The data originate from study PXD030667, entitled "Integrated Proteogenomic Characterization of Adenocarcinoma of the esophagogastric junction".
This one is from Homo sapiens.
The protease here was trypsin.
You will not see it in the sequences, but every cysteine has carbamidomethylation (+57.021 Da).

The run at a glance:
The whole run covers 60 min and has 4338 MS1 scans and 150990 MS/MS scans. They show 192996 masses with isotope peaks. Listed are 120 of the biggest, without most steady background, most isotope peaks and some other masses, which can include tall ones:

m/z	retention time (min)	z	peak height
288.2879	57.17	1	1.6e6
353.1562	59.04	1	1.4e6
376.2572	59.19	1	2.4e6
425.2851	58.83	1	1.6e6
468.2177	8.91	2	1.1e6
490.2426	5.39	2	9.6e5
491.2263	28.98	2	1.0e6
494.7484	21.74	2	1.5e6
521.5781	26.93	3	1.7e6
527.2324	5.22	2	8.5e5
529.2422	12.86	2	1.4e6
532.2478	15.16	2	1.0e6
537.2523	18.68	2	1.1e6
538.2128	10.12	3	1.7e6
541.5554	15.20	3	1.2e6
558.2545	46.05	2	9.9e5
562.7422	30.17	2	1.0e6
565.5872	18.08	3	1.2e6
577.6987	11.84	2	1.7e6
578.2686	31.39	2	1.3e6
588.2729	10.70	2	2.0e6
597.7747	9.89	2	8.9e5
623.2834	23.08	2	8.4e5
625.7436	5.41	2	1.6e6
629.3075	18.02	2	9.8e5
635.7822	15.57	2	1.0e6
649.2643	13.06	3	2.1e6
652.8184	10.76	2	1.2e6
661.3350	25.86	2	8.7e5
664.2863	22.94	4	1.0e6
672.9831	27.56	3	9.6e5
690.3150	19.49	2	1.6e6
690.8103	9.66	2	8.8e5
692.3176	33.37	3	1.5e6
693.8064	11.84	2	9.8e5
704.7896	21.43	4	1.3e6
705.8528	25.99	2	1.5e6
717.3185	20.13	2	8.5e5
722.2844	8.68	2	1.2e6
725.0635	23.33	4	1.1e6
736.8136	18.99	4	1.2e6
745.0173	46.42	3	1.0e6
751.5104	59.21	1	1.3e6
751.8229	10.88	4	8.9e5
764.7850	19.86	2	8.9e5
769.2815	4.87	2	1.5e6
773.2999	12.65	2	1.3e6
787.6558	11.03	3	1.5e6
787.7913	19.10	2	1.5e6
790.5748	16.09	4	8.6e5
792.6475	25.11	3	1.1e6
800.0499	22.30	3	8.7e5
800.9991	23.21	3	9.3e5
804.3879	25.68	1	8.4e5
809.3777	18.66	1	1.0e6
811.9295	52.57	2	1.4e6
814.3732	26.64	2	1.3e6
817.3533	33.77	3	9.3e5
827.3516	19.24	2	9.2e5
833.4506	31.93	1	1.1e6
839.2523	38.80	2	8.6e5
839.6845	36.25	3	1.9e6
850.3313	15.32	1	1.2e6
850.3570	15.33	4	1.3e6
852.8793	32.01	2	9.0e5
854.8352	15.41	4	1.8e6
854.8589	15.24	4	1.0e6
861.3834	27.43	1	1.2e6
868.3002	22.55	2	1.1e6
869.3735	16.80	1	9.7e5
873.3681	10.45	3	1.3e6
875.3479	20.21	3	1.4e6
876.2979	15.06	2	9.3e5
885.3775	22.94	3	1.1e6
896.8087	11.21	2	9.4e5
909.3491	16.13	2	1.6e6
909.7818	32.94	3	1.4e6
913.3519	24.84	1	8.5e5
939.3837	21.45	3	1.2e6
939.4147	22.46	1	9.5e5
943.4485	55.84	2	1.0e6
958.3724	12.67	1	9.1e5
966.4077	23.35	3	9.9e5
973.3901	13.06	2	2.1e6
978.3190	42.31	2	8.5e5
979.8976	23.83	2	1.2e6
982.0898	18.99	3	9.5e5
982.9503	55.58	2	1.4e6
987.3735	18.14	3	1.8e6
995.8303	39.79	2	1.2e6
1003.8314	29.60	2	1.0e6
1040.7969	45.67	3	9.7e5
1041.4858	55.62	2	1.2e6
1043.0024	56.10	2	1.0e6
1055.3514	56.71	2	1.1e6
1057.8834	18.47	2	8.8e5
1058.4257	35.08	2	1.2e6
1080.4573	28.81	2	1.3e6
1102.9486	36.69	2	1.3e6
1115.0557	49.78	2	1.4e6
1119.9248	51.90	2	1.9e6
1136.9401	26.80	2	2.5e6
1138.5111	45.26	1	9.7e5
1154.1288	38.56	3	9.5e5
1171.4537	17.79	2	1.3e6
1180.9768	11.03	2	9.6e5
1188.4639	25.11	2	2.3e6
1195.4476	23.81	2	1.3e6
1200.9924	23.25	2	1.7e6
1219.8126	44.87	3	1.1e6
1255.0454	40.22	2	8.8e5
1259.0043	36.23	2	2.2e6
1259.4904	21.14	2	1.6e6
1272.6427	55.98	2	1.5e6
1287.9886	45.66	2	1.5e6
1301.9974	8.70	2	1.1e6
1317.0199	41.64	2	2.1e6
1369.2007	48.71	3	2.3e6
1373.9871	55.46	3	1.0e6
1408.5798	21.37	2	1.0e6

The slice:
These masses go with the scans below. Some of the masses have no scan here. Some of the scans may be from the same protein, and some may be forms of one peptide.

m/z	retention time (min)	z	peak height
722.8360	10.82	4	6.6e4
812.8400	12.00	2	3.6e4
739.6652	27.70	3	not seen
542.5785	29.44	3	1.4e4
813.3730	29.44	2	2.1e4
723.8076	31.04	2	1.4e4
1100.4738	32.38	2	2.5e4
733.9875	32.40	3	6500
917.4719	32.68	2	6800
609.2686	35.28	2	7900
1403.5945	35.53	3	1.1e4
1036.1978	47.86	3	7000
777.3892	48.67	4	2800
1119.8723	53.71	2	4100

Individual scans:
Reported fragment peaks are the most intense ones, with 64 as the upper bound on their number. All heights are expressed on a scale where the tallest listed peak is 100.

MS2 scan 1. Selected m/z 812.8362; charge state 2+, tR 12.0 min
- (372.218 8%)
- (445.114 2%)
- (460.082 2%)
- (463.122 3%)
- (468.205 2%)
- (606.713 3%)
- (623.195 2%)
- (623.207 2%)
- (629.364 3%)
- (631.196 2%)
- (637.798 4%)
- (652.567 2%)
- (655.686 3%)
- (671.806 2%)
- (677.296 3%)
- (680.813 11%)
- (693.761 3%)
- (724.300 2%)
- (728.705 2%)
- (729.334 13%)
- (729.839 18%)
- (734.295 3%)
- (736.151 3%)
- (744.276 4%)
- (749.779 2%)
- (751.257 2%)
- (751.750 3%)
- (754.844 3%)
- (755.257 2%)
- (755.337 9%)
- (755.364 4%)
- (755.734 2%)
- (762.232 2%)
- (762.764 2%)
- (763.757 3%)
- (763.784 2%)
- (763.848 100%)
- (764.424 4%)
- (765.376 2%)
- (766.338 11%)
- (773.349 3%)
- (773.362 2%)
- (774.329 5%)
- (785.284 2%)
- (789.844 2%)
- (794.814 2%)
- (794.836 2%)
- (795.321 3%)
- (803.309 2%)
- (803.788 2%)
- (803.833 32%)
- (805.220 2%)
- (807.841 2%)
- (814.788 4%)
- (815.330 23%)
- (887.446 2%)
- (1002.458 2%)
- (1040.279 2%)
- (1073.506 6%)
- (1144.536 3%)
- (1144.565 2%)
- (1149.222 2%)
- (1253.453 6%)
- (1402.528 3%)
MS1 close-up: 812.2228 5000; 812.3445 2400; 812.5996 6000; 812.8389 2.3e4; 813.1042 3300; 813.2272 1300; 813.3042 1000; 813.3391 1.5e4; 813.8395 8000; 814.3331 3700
Suggested sequence: S[Phospho]PSEAADEEKEPQK (confidence 0.99)
Protein: Isoform 2 of Ran-binding protein 3 (RANBP3, Q9H6Z4-2)
Assignments: 372.218 -> y(3), 629.364 -> y(5), 887.446 -> y(7), 1002.458 -> y(8), 1073.506 -> y(9), 1144.536 -> y(10), 680.813 -> y(12)^2+, 729.334 -> y(13)^2+, 623.207 -> b(6), 1253.453 -> b(11), 671.806 -> y(12)-H2O^2+, 463.122 -> b(4)-H2O, 763.848 -> parent-H3PO4^2+, 803.833 -> parent-H2O^2+, 729.839 -> y(13)^2+ M+1

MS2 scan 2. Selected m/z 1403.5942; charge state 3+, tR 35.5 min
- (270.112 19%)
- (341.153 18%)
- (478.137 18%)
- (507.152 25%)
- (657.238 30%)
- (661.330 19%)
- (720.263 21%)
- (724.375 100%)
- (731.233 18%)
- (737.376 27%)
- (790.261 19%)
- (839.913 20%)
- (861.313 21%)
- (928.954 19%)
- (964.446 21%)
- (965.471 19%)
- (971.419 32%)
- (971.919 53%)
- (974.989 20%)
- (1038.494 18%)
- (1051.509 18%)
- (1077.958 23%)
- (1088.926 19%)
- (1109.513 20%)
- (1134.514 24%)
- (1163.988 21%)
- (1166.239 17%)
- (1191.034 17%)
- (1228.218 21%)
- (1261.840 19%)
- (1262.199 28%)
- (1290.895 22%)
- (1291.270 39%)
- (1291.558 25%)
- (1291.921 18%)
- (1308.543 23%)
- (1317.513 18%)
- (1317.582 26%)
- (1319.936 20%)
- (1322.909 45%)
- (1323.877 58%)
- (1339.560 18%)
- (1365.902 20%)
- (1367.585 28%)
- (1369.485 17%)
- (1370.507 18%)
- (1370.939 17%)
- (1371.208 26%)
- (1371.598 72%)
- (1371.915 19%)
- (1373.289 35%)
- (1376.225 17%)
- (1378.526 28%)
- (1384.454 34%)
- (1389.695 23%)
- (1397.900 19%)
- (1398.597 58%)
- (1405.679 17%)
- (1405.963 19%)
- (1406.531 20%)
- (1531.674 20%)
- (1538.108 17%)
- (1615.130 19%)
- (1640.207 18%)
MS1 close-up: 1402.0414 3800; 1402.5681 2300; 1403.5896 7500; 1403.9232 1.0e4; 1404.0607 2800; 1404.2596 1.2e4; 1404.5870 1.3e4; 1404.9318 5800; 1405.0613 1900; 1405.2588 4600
Suggested sequence: NQPS[Phospho]PDAAASQTQTSPAHPSVDPCTEESEEQQAQLAAGGH (confidence 0.55)
Protein: Major facilitator superfamily domain-containing protein 6 (MFSD6, Q6ZSS7), if the peptide is right
Assignments: 270.112 -> y(3), 341.153 -> y(4), 724.375 -> y(8), 1109.513 -> y(11), 971.419 -> y(18)^2+, 1531.674 -> y(29)^2+, 507.152 -> b(4), 790.261 -> b(7), 861.313 -> b(8), 1615.130 -> b(30)^2+, 1308.543 -> y(13)-NH3, 1370.939 -> parent-H3PO4^3+, 1397.900 -> parent-NH3^3+, 971.919 -> y(18)^2+ M+1

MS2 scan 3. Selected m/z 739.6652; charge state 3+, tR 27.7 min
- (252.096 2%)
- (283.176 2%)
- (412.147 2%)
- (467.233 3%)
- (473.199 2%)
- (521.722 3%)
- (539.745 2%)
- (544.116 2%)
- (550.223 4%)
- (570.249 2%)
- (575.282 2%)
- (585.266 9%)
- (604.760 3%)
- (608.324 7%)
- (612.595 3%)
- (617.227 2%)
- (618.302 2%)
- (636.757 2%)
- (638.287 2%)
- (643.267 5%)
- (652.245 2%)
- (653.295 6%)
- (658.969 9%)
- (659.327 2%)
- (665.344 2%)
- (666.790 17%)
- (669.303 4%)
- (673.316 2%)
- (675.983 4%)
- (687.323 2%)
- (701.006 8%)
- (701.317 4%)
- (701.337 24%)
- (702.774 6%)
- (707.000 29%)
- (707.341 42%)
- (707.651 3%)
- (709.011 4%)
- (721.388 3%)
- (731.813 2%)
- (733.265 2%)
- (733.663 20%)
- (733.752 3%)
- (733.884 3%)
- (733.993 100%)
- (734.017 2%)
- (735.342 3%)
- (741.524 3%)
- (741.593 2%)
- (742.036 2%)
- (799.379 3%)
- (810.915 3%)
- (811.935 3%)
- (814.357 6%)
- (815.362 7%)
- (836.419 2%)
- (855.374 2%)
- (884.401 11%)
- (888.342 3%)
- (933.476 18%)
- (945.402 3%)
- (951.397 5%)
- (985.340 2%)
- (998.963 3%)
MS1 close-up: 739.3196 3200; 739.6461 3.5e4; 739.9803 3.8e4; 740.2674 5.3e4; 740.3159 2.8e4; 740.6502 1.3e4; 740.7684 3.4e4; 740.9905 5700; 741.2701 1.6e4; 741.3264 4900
Suggested sequence: QDGES[Phospho]YKNPGKPDGVNYIR (confidence 0.75) / QDGESY[Phospho]KNPGKPDGVNYIR (confidence 0.15)
Positional isomers that this scan does not fully resolve.
Protein: Junctional adhesion molecule C (JAM3, Q9BX67)
Assignments, taking the likeliest candidate: 721.388 -> y(6), 836.419 -> y(7), 933.476 -> y(8), 467.233 -> y(8)^2+, 608.324 -> y(11)^2+, 665.344 -> y(12)^2+, 810.915 -> y(14)^2+, 412.147 -> b(4)-H2O, 985.340 -> b(8)-NH3, 707.000 -> parent-H3PO4^3+, 733.663 -> parent-H2O^3+, 733.993 -> parent-NH3^3+, 283.176 -> int(PGK)

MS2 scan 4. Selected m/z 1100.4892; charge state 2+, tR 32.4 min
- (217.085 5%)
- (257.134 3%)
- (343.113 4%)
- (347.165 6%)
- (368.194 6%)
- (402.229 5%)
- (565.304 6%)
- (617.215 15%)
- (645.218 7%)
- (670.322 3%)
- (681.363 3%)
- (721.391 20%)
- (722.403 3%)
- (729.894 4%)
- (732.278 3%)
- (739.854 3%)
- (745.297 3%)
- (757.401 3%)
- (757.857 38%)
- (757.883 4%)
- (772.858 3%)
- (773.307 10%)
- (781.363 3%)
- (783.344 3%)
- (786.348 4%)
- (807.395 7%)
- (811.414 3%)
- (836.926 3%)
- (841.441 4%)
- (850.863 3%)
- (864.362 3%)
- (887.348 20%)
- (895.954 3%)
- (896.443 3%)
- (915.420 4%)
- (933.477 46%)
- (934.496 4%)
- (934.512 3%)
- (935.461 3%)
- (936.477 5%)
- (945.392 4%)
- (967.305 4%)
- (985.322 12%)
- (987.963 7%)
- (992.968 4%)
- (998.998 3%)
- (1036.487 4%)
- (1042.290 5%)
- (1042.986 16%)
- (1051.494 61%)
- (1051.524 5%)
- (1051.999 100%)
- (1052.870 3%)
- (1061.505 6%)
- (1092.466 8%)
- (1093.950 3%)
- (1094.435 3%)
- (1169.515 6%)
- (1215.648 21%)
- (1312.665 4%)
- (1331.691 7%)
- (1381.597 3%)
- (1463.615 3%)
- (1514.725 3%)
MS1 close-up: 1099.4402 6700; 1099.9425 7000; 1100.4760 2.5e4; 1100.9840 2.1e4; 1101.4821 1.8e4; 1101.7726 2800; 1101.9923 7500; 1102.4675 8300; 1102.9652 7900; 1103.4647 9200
Suggested sequence: [Gln->pyro-Glu]-QDGES[Phospho]YKNPGKPDGVNYIR (confidence 0.90)
Protein: Junctional adhesion molecule C (JAM3, Q9BX67)
Assignments: 565.304 -> y(4), 721.391 -> y(6), 933.477 -> y(8), 1215.648 -> y(11), 985.322 -> b(8), 1312.665 -> y(12)-NH3, 645.218 -> b(6)-H3PO4, 773.307 -> b(7)-H3PO4, 887.348 -> b(8)-H3PO4, 967.305 -> b(8)-H2O, 1169.515 -> b(11)-H3PO4, 1381.597 -> b(13)-H3PO4, 1051.494 -> parent-H3PO4^2+, 1051.999 -> parent-H3PO4^2+ M+1

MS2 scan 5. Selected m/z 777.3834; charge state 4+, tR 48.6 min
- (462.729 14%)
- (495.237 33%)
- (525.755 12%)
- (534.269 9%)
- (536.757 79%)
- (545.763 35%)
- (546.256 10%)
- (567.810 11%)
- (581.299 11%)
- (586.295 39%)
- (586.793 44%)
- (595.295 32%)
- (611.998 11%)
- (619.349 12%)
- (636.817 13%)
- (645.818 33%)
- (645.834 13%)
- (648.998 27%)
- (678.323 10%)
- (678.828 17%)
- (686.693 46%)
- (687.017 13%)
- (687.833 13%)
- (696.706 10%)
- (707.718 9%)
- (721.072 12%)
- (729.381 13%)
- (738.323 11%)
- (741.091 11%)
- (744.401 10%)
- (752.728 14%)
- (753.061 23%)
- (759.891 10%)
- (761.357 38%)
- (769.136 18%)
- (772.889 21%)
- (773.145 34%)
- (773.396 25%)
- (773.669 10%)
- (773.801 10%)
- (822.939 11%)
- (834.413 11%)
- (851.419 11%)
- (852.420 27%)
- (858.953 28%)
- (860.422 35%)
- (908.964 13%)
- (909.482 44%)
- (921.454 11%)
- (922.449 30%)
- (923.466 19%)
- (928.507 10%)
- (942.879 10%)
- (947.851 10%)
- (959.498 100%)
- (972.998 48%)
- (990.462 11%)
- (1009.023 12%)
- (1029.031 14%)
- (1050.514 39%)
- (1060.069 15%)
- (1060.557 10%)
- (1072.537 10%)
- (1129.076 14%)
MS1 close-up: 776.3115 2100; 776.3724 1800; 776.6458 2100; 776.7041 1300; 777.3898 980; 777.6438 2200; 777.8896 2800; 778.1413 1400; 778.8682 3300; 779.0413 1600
Suggested sequence: TS[Phospho]PKPAVVETVTTAKPQQIQALM[Oxidation]DEVTK (confidence 0.70) / T[Phospho]SPKPAVVETVTTAKPQQIQALM[Oxidation]DEVTK (confidence 0.20)
Positional isomers that this scan does not fully resolve.
Protein: Methionine--tRNA ligase, cytoplasmic (MARS1, P56192)
Assignments, taking the likeliest candidate: 738.323 -> y(6), 851.419 -> y(7), 922.449 -> y(8), 1050.514 -> y(9), 525.755 -> y(9)^2+, 822.939 -> y(14)^2+, 908.964 -> y(16)^2+, 959.498 -> y(17)^2+, 1009.023 -> y(18)^2+, 761.357 -> b(7), 860.422 -> b(8), 495.237 -> b(9)^2+, 545.763 -> b(10)^2+, 595.295 -> b(11)^2+, 645.818 -> b(12)^2+, 1029.031 -> b(19)^2+, 752.728 -> b(21)^3+, 536.757 -> b(10)-H2O^2+, 586.295 -> b(11)-H2O^2+, 586.793 -> b(11)-NH3^2+, 636.817 -> b(12)-H2O^2+, 687.833 -> b(13)-NH3^2+, 772.889 -> parent-H2O^4+, 773.145 -> parent-NH3^4+, 753.061 -> b(21)^3+ M+1, 773.396 -> parent-NH3^4+ M+1

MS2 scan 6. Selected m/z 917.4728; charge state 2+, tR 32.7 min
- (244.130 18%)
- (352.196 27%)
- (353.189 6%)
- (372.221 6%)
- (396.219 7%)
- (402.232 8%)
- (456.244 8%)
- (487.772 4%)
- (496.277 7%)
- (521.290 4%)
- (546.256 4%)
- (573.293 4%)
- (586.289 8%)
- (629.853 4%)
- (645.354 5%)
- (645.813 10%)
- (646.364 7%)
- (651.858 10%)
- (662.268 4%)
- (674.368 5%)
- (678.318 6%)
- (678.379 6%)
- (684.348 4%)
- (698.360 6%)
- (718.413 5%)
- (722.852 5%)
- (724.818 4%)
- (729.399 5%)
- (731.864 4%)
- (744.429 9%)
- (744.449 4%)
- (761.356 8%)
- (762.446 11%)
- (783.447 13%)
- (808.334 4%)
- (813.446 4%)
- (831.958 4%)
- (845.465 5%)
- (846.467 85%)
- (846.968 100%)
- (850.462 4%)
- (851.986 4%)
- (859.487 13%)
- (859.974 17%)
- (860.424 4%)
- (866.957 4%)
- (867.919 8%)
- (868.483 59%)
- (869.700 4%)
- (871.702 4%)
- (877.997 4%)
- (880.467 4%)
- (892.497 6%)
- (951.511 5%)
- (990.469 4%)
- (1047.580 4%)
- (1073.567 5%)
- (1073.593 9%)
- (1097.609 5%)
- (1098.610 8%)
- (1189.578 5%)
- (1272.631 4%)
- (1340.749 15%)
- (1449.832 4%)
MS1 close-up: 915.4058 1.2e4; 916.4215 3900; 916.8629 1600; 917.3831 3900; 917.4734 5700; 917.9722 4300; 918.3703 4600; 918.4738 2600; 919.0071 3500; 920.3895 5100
Suggested sequence: TS[Phospho]PKPAVVETVTTAKPQ (confidence 0.85) / T[Phospho]SPKPAVVETVTTAKPQ (confidence 0.15)
Positional isomers that this scan does not fully resolve.
Protein: Methionine--tRNA ligase, cytoplasmic (MARS1, P56192)
Assignments, taking the likeliest candidate: 244.130 -> y(2), 372.221 -> y(3), 645.354 -> y(6), 744.429 -> y(7), 845.465 -> y(8), 1073.593 -> y(10), 1340.749 -> y(13), 783.447 -> y(15)^2+, 866.957 -> y(16)^2+, 761.356 -> b(7), 860.424 -> b(8), 1189.578 -> b(11), 645.813 -> b(12)^2+, 731.864 -> b(14)^2+, 396.219 -> b(4)-H3PO4, 762.446 -> b(8)-H3PO4, 586.289 -> b(11)-H2O^2+, 1272.631 -> b(12)-H2O, 722.852 -> b(14)-H2O^2+, 868.483 -> parent-H3PO4^2+, 402.232 -> int(TTAK), 496.277 -> int(PAVVE)

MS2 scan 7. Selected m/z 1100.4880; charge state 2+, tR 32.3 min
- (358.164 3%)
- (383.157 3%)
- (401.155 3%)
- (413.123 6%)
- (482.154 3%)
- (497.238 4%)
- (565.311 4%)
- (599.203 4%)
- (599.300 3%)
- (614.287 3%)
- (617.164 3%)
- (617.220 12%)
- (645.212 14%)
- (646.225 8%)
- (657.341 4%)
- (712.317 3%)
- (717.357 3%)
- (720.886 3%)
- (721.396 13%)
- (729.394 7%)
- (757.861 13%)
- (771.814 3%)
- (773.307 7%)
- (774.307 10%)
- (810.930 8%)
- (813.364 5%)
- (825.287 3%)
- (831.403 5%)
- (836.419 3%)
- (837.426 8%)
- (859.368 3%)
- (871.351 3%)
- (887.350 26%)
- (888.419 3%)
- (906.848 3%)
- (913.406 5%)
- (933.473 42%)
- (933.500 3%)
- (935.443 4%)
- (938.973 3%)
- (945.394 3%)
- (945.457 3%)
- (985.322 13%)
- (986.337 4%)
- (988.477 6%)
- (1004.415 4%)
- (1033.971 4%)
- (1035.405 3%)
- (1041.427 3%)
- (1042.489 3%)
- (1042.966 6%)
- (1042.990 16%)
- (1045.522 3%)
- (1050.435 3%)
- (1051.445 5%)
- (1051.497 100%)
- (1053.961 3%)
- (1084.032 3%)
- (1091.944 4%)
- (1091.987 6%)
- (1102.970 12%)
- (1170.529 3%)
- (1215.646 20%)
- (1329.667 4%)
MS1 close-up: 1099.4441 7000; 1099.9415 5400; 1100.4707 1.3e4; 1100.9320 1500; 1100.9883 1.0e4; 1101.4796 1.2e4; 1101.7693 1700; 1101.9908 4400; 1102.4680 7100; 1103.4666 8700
The same precursor as scan 4 and at about the same time. Recurring here: that scan's b(8), y(4), y(6), y(8) and y(11).
Suggested sequence: [Gln->pyro-Glu]-QDGES[Phospho]YKNPGKPDGVNYIR (confidence 0.99)
Protein: Junctional adhesion molecule C (JAM3, Q9BX67)
Assignments: 565.311 -> y(4), 721.396 -> y(6), 836.419 -> y(7), 933.473 -> y(8), 1215.646 -> y(11), 1329.667 -> y(12), 729.394 -> y(13)^2+, 810.930 -> y(14)^2+, 413.123 -> b(4), 985.322 -> b(8), 720.886 -> y(13)-NH3^2+, 482.154 -> b(5)-H3PO4, 645.212 -> b(6)-H3PO4, 773.307 -> b(7)-H3PO4, 887.350 -> b(8)-H3PO4, 1041.427 -> b(10)-H3PO4, 1004.415 -> b(18)-H2O^2+, 1051.497 -> parent-H3PO4^2+, 1091.987 -> parent-NH3^2+

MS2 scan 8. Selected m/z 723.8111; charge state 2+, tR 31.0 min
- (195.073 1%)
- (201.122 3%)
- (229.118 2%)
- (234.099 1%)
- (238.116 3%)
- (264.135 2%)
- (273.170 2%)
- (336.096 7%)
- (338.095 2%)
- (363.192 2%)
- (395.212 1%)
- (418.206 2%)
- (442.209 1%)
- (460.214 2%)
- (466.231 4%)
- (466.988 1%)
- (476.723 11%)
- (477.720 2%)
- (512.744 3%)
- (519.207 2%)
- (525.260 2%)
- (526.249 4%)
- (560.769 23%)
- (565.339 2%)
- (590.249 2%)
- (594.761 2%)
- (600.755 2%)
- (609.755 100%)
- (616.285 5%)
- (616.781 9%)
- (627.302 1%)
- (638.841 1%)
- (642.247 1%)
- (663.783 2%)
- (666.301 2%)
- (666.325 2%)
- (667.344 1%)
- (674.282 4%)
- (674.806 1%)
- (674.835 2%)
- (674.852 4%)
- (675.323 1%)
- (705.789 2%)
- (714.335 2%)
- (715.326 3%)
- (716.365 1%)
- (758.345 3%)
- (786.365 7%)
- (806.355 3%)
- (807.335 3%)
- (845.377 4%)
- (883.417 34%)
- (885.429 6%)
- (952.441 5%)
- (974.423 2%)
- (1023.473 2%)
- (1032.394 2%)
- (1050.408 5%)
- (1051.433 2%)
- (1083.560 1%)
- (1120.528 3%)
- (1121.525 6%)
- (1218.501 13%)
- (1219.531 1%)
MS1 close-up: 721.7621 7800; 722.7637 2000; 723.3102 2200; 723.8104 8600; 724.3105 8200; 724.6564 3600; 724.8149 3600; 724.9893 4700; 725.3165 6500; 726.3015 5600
Suggested sequence: VEPAS[Phospho]PPYYSEK (confidence 0.99)
Protein: Peroxisome proliferator-activated receptor gamma (PPARG, P37231)
Assignments: 363.192 -> y(3), 526.249 -> y(4), 786.365 -> y(6), 883.417 -> y(7), 442.209 -> y(7)^2+, 1050.408 -> y(8), 1218.501 -> y(10), 609.755 -> y(10)^2+, 674.282 -> y(11)^2+, 229.118 -> b(2), 952.441 -> y(8)-H3PO4, 1032.394 -> y(8)-H2O, 476.723 -> y(8)-H3PO4^2+, 1023.473 -> y(9)-H3PO4, 1120.528 -> y(10)-H3PO4, 560.769 -> y(10)-H3PO4^2+, 600.755 -> y(10)-H2O^2+, 466.231 -> b(5)-H3PO4, 201.122 -> a(2), 336.096 -> int(PAS[Phospho])

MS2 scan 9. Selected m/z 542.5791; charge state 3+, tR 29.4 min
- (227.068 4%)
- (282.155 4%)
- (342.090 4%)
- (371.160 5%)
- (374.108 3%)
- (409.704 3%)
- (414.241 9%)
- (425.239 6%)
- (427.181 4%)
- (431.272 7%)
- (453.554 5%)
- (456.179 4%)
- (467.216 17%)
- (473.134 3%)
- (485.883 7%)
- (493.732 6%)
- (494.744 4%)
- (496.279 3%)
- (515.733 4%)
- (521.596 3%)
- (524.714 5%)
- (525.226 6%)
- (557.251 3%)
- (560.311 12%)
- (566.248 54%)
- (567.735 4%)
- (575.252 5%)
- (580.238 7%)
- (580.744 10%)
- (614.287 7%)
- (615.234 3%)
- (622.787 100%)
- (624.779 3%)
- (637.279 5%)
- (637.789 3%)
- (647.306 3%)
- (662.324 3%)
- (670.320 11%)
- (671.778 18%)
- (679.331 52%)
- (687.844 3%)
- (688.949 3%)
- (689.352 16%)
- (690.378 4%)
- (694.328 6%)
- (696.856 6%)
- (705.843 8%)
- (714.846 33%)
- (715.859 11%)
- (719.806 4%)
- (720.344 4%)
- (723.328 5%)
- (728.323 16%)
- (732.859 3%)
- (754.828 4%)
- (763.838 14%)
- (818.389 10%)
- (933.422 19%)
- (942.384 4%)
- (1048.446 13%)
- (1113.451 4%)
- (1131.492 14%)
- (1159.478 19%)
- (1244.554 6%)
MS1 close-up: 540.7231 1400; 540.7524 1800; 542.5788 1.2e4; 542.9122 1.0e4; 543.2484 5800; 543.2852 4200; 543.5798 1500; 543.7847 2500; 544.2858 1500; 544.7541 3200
Suggested sequence: VAILT[Phospho]DDEEEQKR (confidence 0.99)
Protein: Major facilitator superfamily domain-containing protein 6 (MFSD6, Q6ZSS7)
Assignments: 431.272 -> y(3), 560.311 -> y(4), 689.352 -> y(5), 818.389 -> y(6), 409.704 -> y(6)^2+, 933.422 -> y(7), 467.216 -> y(7)^2+, 1048.446 -> y(8), 615.234 -> y(9)^2+, 671.778 -> y(10)^2+, 728.323 -> y(11)^2+, 485.883 -> y(11)^3+, 763.838 -> y(12)^2+, 414.241 -> y(3)-NH3, 515.733 -> y(8)-H2O^2+, 1131.492 -> y(9)-H3PO4, 566.248 -> y(9)-H3PO4^2+, 1244.554 -> y(10)-H3PO4, 622.787 -> y(10)-H3PO4^2+, 679.331 -> y(11)-H3PO4^2+, 719.806 -> y(11)-NH3^2+, 714.846 -> y(12)-H3PO4^2+, 754.828 -> y(12)-H2O^2+

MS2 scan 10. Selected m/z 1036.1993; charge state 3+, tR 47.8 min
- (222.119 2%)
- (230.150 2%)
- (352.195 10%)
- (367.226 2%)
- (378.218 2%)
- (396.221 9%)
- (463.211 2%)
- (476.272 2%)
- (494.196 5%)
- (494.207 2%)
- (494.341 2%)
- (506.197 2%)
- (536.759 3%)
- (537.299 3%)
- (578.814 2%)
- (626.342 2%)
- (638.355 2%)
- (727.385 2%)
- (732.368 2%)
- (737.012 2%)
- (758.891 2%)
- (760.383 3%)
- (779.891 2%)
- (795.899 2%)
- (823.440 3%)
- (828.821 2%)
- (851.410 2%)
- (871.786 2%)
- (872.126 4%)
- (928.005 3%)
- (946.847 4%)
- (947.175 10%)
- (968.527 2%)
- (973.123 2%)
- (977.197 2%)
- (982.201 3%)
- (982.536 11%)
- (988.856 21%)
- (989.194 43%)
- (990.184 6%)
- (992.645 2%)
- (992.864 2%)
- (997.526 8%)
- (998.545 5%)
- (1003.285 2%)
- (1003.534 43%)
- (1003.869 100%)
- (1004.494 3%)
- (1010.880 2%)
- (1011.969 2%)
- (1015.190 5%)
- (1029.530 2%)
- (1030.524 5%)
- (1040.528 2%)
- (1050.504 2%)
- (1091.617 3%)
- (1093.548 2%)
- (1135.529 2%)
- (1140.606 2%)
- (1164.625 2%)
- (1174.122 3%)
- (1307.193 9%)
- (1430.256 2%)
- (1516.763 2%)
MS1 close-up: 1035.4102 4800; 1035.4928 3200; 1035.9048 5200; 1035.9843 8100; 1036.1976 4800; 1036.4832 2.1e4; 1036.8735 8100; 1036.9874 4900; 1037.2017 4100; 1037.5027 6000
Suggested sequence: TS[Phospho]PKPAVVETVTTAKPQQIQALM[Oxidation]DEVTK (confidence 0.40) / T[Phospho]SPKPAVVETVTTAKPQQIQALM[Oxidation]DEVTK (confidence 0.20)
Positional isomers that this scan does not fully resolve.
Protein: Methionine--tRNA ligase, cytoplasmic (MARS1, P56192), if the peptide is right
Assignments, taking the likeliest candidate: 476.272 -> y(4), 851.410 -> y(7), 1050.504 -> y(9), 1516.763 -> y(13), 758.891 -> y(13)^2+, 1307.193 -> y(24)^2+, 946.847 -> y(26)^3+, 494.196 -> b(4), 795.899 -> b(15)^2+, 230.150 -> y(2)-H2O, 1164.625 -> y(21)-H2O^2+, 396.221 -> b(4)-H3PO4, 536.759 -> b(10)-H2O^2+, 1091.617 -> b(11)-H3PO4, 1003.534 -> parent-H3PO4^3+, 1030.524 -> parent-NH3^3+, 947.175 -> y(26)^3+ M+1, 1003.869 -> parent-H3PO4^3+ M+1

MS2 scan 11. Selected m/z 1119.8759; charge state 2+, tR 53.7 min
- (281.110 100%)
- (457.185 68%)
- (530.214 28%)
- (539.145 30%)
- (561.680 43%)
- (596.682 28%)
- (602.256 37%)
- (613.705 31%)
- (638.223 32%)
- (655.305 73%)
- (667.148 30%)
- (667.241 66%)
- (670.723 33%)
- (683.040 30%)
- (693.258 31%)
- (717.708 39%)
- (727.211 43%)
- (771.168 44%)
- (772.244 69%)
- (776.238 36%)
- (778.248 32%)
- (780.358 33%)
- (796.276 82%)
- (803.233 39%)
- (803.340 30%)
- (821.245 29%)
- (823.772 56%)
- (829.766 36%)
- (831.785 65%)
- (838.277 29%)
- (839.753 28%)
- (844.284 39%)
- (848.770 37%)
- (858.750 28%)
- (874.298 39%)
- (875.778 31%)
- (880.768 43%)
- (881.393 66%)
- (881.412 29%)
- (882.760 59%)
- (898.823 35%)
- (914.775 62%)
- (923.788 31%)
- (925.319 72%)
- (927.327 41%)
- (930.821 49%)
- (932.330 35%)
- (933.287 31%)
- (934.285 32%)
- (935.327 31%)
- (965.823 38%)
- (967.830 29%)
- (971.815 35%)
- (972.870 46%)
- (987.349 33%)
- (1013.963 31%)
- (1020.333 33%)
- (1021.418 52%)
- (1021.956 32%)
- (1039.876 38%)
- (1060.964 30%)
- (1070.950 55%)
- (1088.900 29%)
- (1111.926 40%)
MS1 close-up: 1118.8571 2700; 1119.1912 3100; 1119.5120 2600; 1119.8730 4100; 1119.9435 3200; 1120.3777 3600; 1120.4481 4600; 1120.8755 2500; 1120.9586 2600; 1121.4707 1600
Suggested sequence: none found

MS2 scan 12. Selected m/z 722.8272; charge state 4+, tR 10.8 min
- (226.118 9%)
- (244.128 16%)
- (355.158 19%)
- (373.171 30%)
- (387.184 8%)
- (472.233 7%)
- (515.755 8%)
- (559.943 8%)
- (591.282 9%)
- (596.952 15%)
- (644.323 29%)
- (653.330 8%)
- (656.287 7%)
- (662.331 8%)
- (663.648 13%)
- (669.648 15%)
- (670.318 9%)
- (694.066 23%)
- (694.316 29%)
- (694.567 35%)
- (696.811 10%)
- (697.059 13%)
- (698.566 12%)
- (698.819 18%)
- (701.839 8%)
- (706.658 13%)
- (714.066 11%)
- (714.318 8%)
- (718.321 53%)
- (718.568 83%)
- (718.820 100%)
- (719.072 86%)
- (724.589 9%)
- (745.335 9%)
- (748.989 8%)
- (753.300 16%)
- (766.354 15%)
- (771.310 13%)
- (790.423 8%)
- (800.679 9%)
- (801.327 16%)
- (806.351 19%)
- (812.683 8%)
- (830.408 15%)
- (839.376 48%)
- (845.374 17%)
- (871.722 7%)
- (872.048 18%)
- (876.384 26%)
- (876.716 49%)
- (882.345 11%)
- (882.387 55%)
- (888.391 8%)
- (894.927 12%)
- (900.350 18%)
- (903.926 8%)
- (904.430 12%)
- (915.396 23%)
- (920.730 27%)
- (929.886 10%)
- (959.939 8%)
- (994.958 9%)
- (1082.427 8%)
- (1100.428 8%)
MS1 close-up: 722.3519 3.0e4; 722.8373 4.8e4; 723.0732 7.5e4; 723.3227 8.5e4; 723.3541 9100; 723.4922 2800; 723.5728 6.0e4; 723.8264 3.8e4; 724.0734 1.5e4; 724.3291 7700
Suggested sequence: not identified

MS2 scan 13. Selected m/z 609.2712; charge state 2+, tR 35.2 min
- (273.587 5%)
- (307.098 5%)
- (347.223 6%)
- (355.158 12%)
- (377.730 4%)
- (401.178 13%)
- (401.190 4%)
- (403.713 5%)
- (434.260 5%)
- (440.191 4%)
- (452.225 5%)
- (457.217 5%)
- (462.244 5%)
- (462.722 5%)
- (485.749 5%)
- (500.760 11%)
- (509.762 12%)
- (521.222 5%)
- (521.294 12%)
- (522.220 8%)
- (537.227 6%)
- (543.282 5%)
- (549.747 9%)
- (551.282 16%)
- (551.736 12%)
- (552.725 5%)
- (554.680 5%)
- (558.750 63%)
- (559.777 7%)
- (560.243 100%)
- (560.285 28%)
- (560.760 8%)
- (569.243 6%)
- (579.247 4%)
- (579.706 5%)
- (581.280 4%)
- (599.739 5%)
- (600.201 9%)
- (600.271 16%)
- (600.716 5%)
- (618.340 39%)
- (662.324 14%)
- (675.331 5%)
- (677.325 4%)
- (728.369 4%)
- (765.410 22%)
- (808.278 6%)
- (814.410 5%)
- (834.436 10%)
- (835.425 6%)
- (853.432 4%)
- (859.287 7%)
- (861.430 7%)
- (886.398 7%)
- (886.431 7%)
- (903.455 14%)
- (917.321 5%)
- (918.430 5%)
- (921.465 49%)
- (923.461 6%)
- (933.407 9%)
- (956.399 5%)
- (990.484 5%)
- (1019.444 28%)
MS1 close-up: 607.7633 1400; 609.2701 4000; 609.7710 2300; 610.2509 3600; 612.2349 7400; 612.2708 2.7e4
Suggested sequence: TPSS[Phospho]FPSSLSK (confidence 0.75) / TPS[Phospho]SFPSSLSK (confidence 0.25)
Positional isomers that this scan does not fully resolve.
Protein: CNK3/IPCEF1 fusion protein (CNK3/IPCEF1, G9CGD6) (or a close relative)
Assignments, taking the likeliest candidate: 347.223 -> y(3), 434.260 -> y(4), 521.294 -> y(5), 618.340 -> y(6), 765.410 -> y(7), 1019.444 -> y(9), 558.750 -> y(10)^2+, 600.201 -> b(5), 834.436 -> y(8)-H3PO4, 921.465 -> y(9)-H3PO4, 509.762 -> y(10)-H3PO4^2+, 549.747 -> y(10)-H2O^2+, 355.158 -> b(4)-H3PO4, 886.431 -> b(9)-H3PO4, 560.285 -> parent-H3PO4^2+, 600.271 -> parent-H2O^2+

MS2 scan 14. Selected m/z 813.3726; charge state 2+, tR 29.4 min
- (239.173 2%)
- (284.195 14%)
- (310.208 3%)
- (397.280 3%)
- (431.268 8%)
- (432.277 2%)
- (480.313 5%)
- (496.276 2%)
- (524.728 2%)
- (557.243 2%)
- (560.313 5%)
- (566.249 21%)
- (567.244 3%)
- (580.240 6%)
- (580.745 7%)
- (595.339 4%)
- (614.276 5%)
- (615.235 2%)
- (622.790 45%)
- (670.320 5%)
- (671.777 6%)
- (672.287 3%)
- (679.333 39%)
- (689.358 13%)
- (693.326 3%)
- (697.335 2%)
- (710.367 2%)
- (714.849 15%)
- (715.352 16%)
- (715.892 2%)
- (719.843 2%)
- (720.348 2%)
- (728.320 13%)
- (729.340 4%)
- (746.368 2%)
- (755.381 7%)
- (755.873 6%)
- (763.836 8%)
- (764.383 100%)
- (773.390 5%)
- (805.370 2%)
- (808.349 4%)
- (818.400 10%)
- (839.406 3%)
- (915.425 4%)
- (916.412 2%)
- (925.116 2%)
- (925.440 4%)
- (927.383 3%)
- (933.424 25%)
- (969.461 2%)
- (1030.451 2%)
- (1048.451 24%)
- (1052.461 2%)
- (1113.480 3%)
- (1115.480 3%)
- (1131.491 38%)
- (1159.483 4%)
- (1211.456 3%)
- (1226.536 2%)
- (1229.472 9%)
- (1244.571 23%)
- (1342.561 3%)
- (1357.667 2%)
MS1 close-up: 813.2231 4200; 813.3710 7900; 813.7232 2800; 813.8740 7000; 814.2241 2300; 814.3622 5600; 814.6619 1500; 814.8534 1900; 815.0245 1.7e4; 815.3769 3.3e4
The same neutral mass as scan 9, in a different charge state and at about the same time. The peaks in common include that scan's y(5), y(6), y(7), y(8), y(9)^2+, y(10)^2+, y(11)^2+ and y(12)^2+.
Suggested sequence: VAILT[Phospho]DDEEEQKR (confidence 0.99)
Protein: Major facilitator superfamily domain-containing protein 6 (MFSD6, Q6ZSS7)
Assignments: 431.268 -> y(3), 560.313 -> y(4), 689.358 -> y(5), 818.400 -> y(6), 933.424 -> y(7), 1048.451 -> y(8), 524.728 -> y(8)^2+, 1229.472 -> y(9), 615.235 -> y(9)^2+, 1342.561 -> y(10), 671.777 -> y(10)^2+, 728.320 -> y(11)^2+, 763.836 -> y(12)^2+, 284.195 -> b(3), 397.280 -> b(4), 693.326 -> b(6), 808.349 -> b(7), 915.425 -> y(7)-H2O, 916.412 -> y(7)-NH3, 1030.451 -> y(8)-H2O, 1131.491 -> y(9)-H3PO4, 1211.456 -> y(9)-H2O, 566.249 -> y(9)-H3PO4^2+, 1244.571 -> y(10)-H3PO4, 622.790 -> y(10)-H3PO4^2+, 1357.667 -> y(11)-H3PO4, 679.333 -> y(11)-H3PO4^2+, 714.849 -> y(12)-H3PO4^2+, 480.313 -> b(5)-H3PO4, 595.339 -> b(6)-H3PO4, 710.367 -> b(7)-H3PO4, 839.406 -> b(8)-H3PO4, 764.383 -> parent-H3PO4^2+, 715.352 -> y(12)-H3PO4^2+ M+1

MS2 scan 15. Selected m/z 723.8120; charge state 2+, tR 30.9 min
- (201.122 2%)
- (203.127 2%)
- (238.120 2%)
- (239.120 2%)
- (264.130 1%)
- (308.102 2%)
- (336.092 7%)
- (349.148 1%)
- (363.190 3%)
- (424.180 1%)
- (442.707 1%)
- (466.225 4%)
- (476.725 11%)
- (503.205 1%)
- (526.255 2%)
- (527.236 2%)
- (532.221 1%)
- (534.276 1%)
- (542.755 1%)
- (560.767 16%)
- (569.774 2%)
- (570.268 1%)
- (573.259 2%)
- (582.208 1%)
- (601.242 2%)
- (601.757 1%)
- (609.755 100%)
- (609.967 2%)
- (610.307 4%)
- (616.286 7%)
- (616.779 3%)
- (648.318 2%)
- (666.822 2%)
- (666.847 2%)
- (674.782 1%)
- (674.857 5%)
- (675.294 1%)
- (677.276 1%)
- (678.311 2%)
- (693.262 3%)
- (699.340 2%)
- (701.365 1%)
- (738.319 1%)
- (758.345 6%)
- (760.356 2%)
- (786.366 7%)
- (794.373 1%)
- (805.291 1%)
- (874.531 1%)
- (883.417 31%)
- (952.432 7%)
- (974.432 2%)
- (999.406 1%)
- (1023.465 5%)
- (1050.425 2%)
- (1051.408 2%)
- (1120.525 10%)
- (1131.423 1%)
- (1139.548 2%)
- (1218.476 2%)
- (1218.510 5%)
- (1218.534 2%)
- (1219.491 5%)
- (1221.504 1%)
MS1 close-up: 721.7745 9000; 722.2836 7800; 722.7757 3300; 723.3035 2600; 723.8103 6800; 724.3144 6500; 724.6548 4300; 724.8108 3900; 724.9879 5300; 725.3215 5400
Same precursor as scan 8 and at about the same time. Recurring here: scan 8's y(3), y(4), y(6), y(7), y(8), y(10) and y(10)^2+.
Suggested sequence: VEPAS[Phospho]PPYYSEK (confidence 0.99)
Protein: Peroxisome proliferator-activated receptor gamma (PPARG, P37231)
Assignments: 363.190 -> y(3), 526.255 -> y(4), 786.366 -> y(6), 883.417 -> y(7), 1050.425 -> y(8), 1218.510 -> y(10), 609.755 -> y(10)^2+, 952.432 -> y(8)-H3PO4, 476.725 -> y(8)-H3PO4^2+, 1023.465 -> y(9)-H3PO4, 1120.525 -> y(10)-H3PO4, 560.767 -> y(10)-H3PO4^2+, 601.242 -> y(10)-NH3^2+, 466.225 -> b(5)-H3PO4, 201.122 -> a(2), 693.262 -> int(PAS[Phospho]PPY)

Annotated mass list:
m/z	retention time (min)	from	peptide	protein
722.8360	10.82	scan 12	unknown	-
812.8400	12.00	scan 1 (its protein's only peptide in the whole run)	S[Phospho]PSEAADEEKEPQK	RANBP3 (rests on one peptide)
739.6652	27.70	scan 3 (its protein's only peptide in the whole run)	QDGES[Phospho]YKNPGKPDGVNYIR (site uncertain)	JAM3 (rests on one peptide)
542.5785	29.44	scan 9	VAILT[Phospho]DDEEEQKR	MFSD6
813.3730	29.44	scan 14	VAILT[Phospho]DDEEEQKR	MFSD6
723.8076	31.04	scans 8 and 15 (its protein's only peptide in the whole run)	VEPAS[Phospho]PPYYSEK	PPARG (rests on one peptide)
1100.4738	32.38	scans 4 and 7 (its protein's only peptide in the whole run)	[Gln->pyro-Glu]-QDGES[Phospho]YKNPGKPDGVNYIR	JAM3 (rests on one peptide)
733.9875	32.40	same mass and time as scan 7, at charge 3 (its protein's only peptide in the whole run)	[Gln->pyro-Glu]-QDGES[Phospho]YKNPGKPDGVNYIR	JAM3 (rests on one peptide)
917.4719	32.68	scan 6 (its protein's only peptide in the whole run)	TS[Phospho]PKPAVVETVTTAKPQ (site uncertain)	MARS1 (rests on one peptide)
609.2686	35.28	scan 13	TPSS[Phospho]FPSSLSK (site uncertain)	CNK3/IPCEF1 (or a close relative)
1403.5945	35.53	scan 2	NQPS[Phospho]PDAAASQTQTSPAHPSVDPCTEESEEQQAQLAAGGH (uncertain)	MFSD6, if the peptide is right
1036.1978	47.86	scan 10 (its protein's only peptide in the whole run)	TS[Phospho]PKPAVVETVTTAKPQQIQALM[Oxidation]DEVTK (only a guess)	MARS1, if the peptide is right (rests on one peptide)
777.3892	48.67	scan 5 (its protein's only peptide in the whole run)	TS[Phospho]PKPAVVETVTTAKPQQIQALM[Oxidation]DEVTK (site uncertain)	MARS1 (rests on one peptide)
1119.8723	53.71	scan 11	unknown	-

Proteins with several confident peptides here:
- Scans 5 and 6: 2 peptides of Methionine--tRNA ligase, cytoplasmic (MARS1, P56192). These scans cover residues 824-851 of its 900 residues. Scan 10 may belong here too.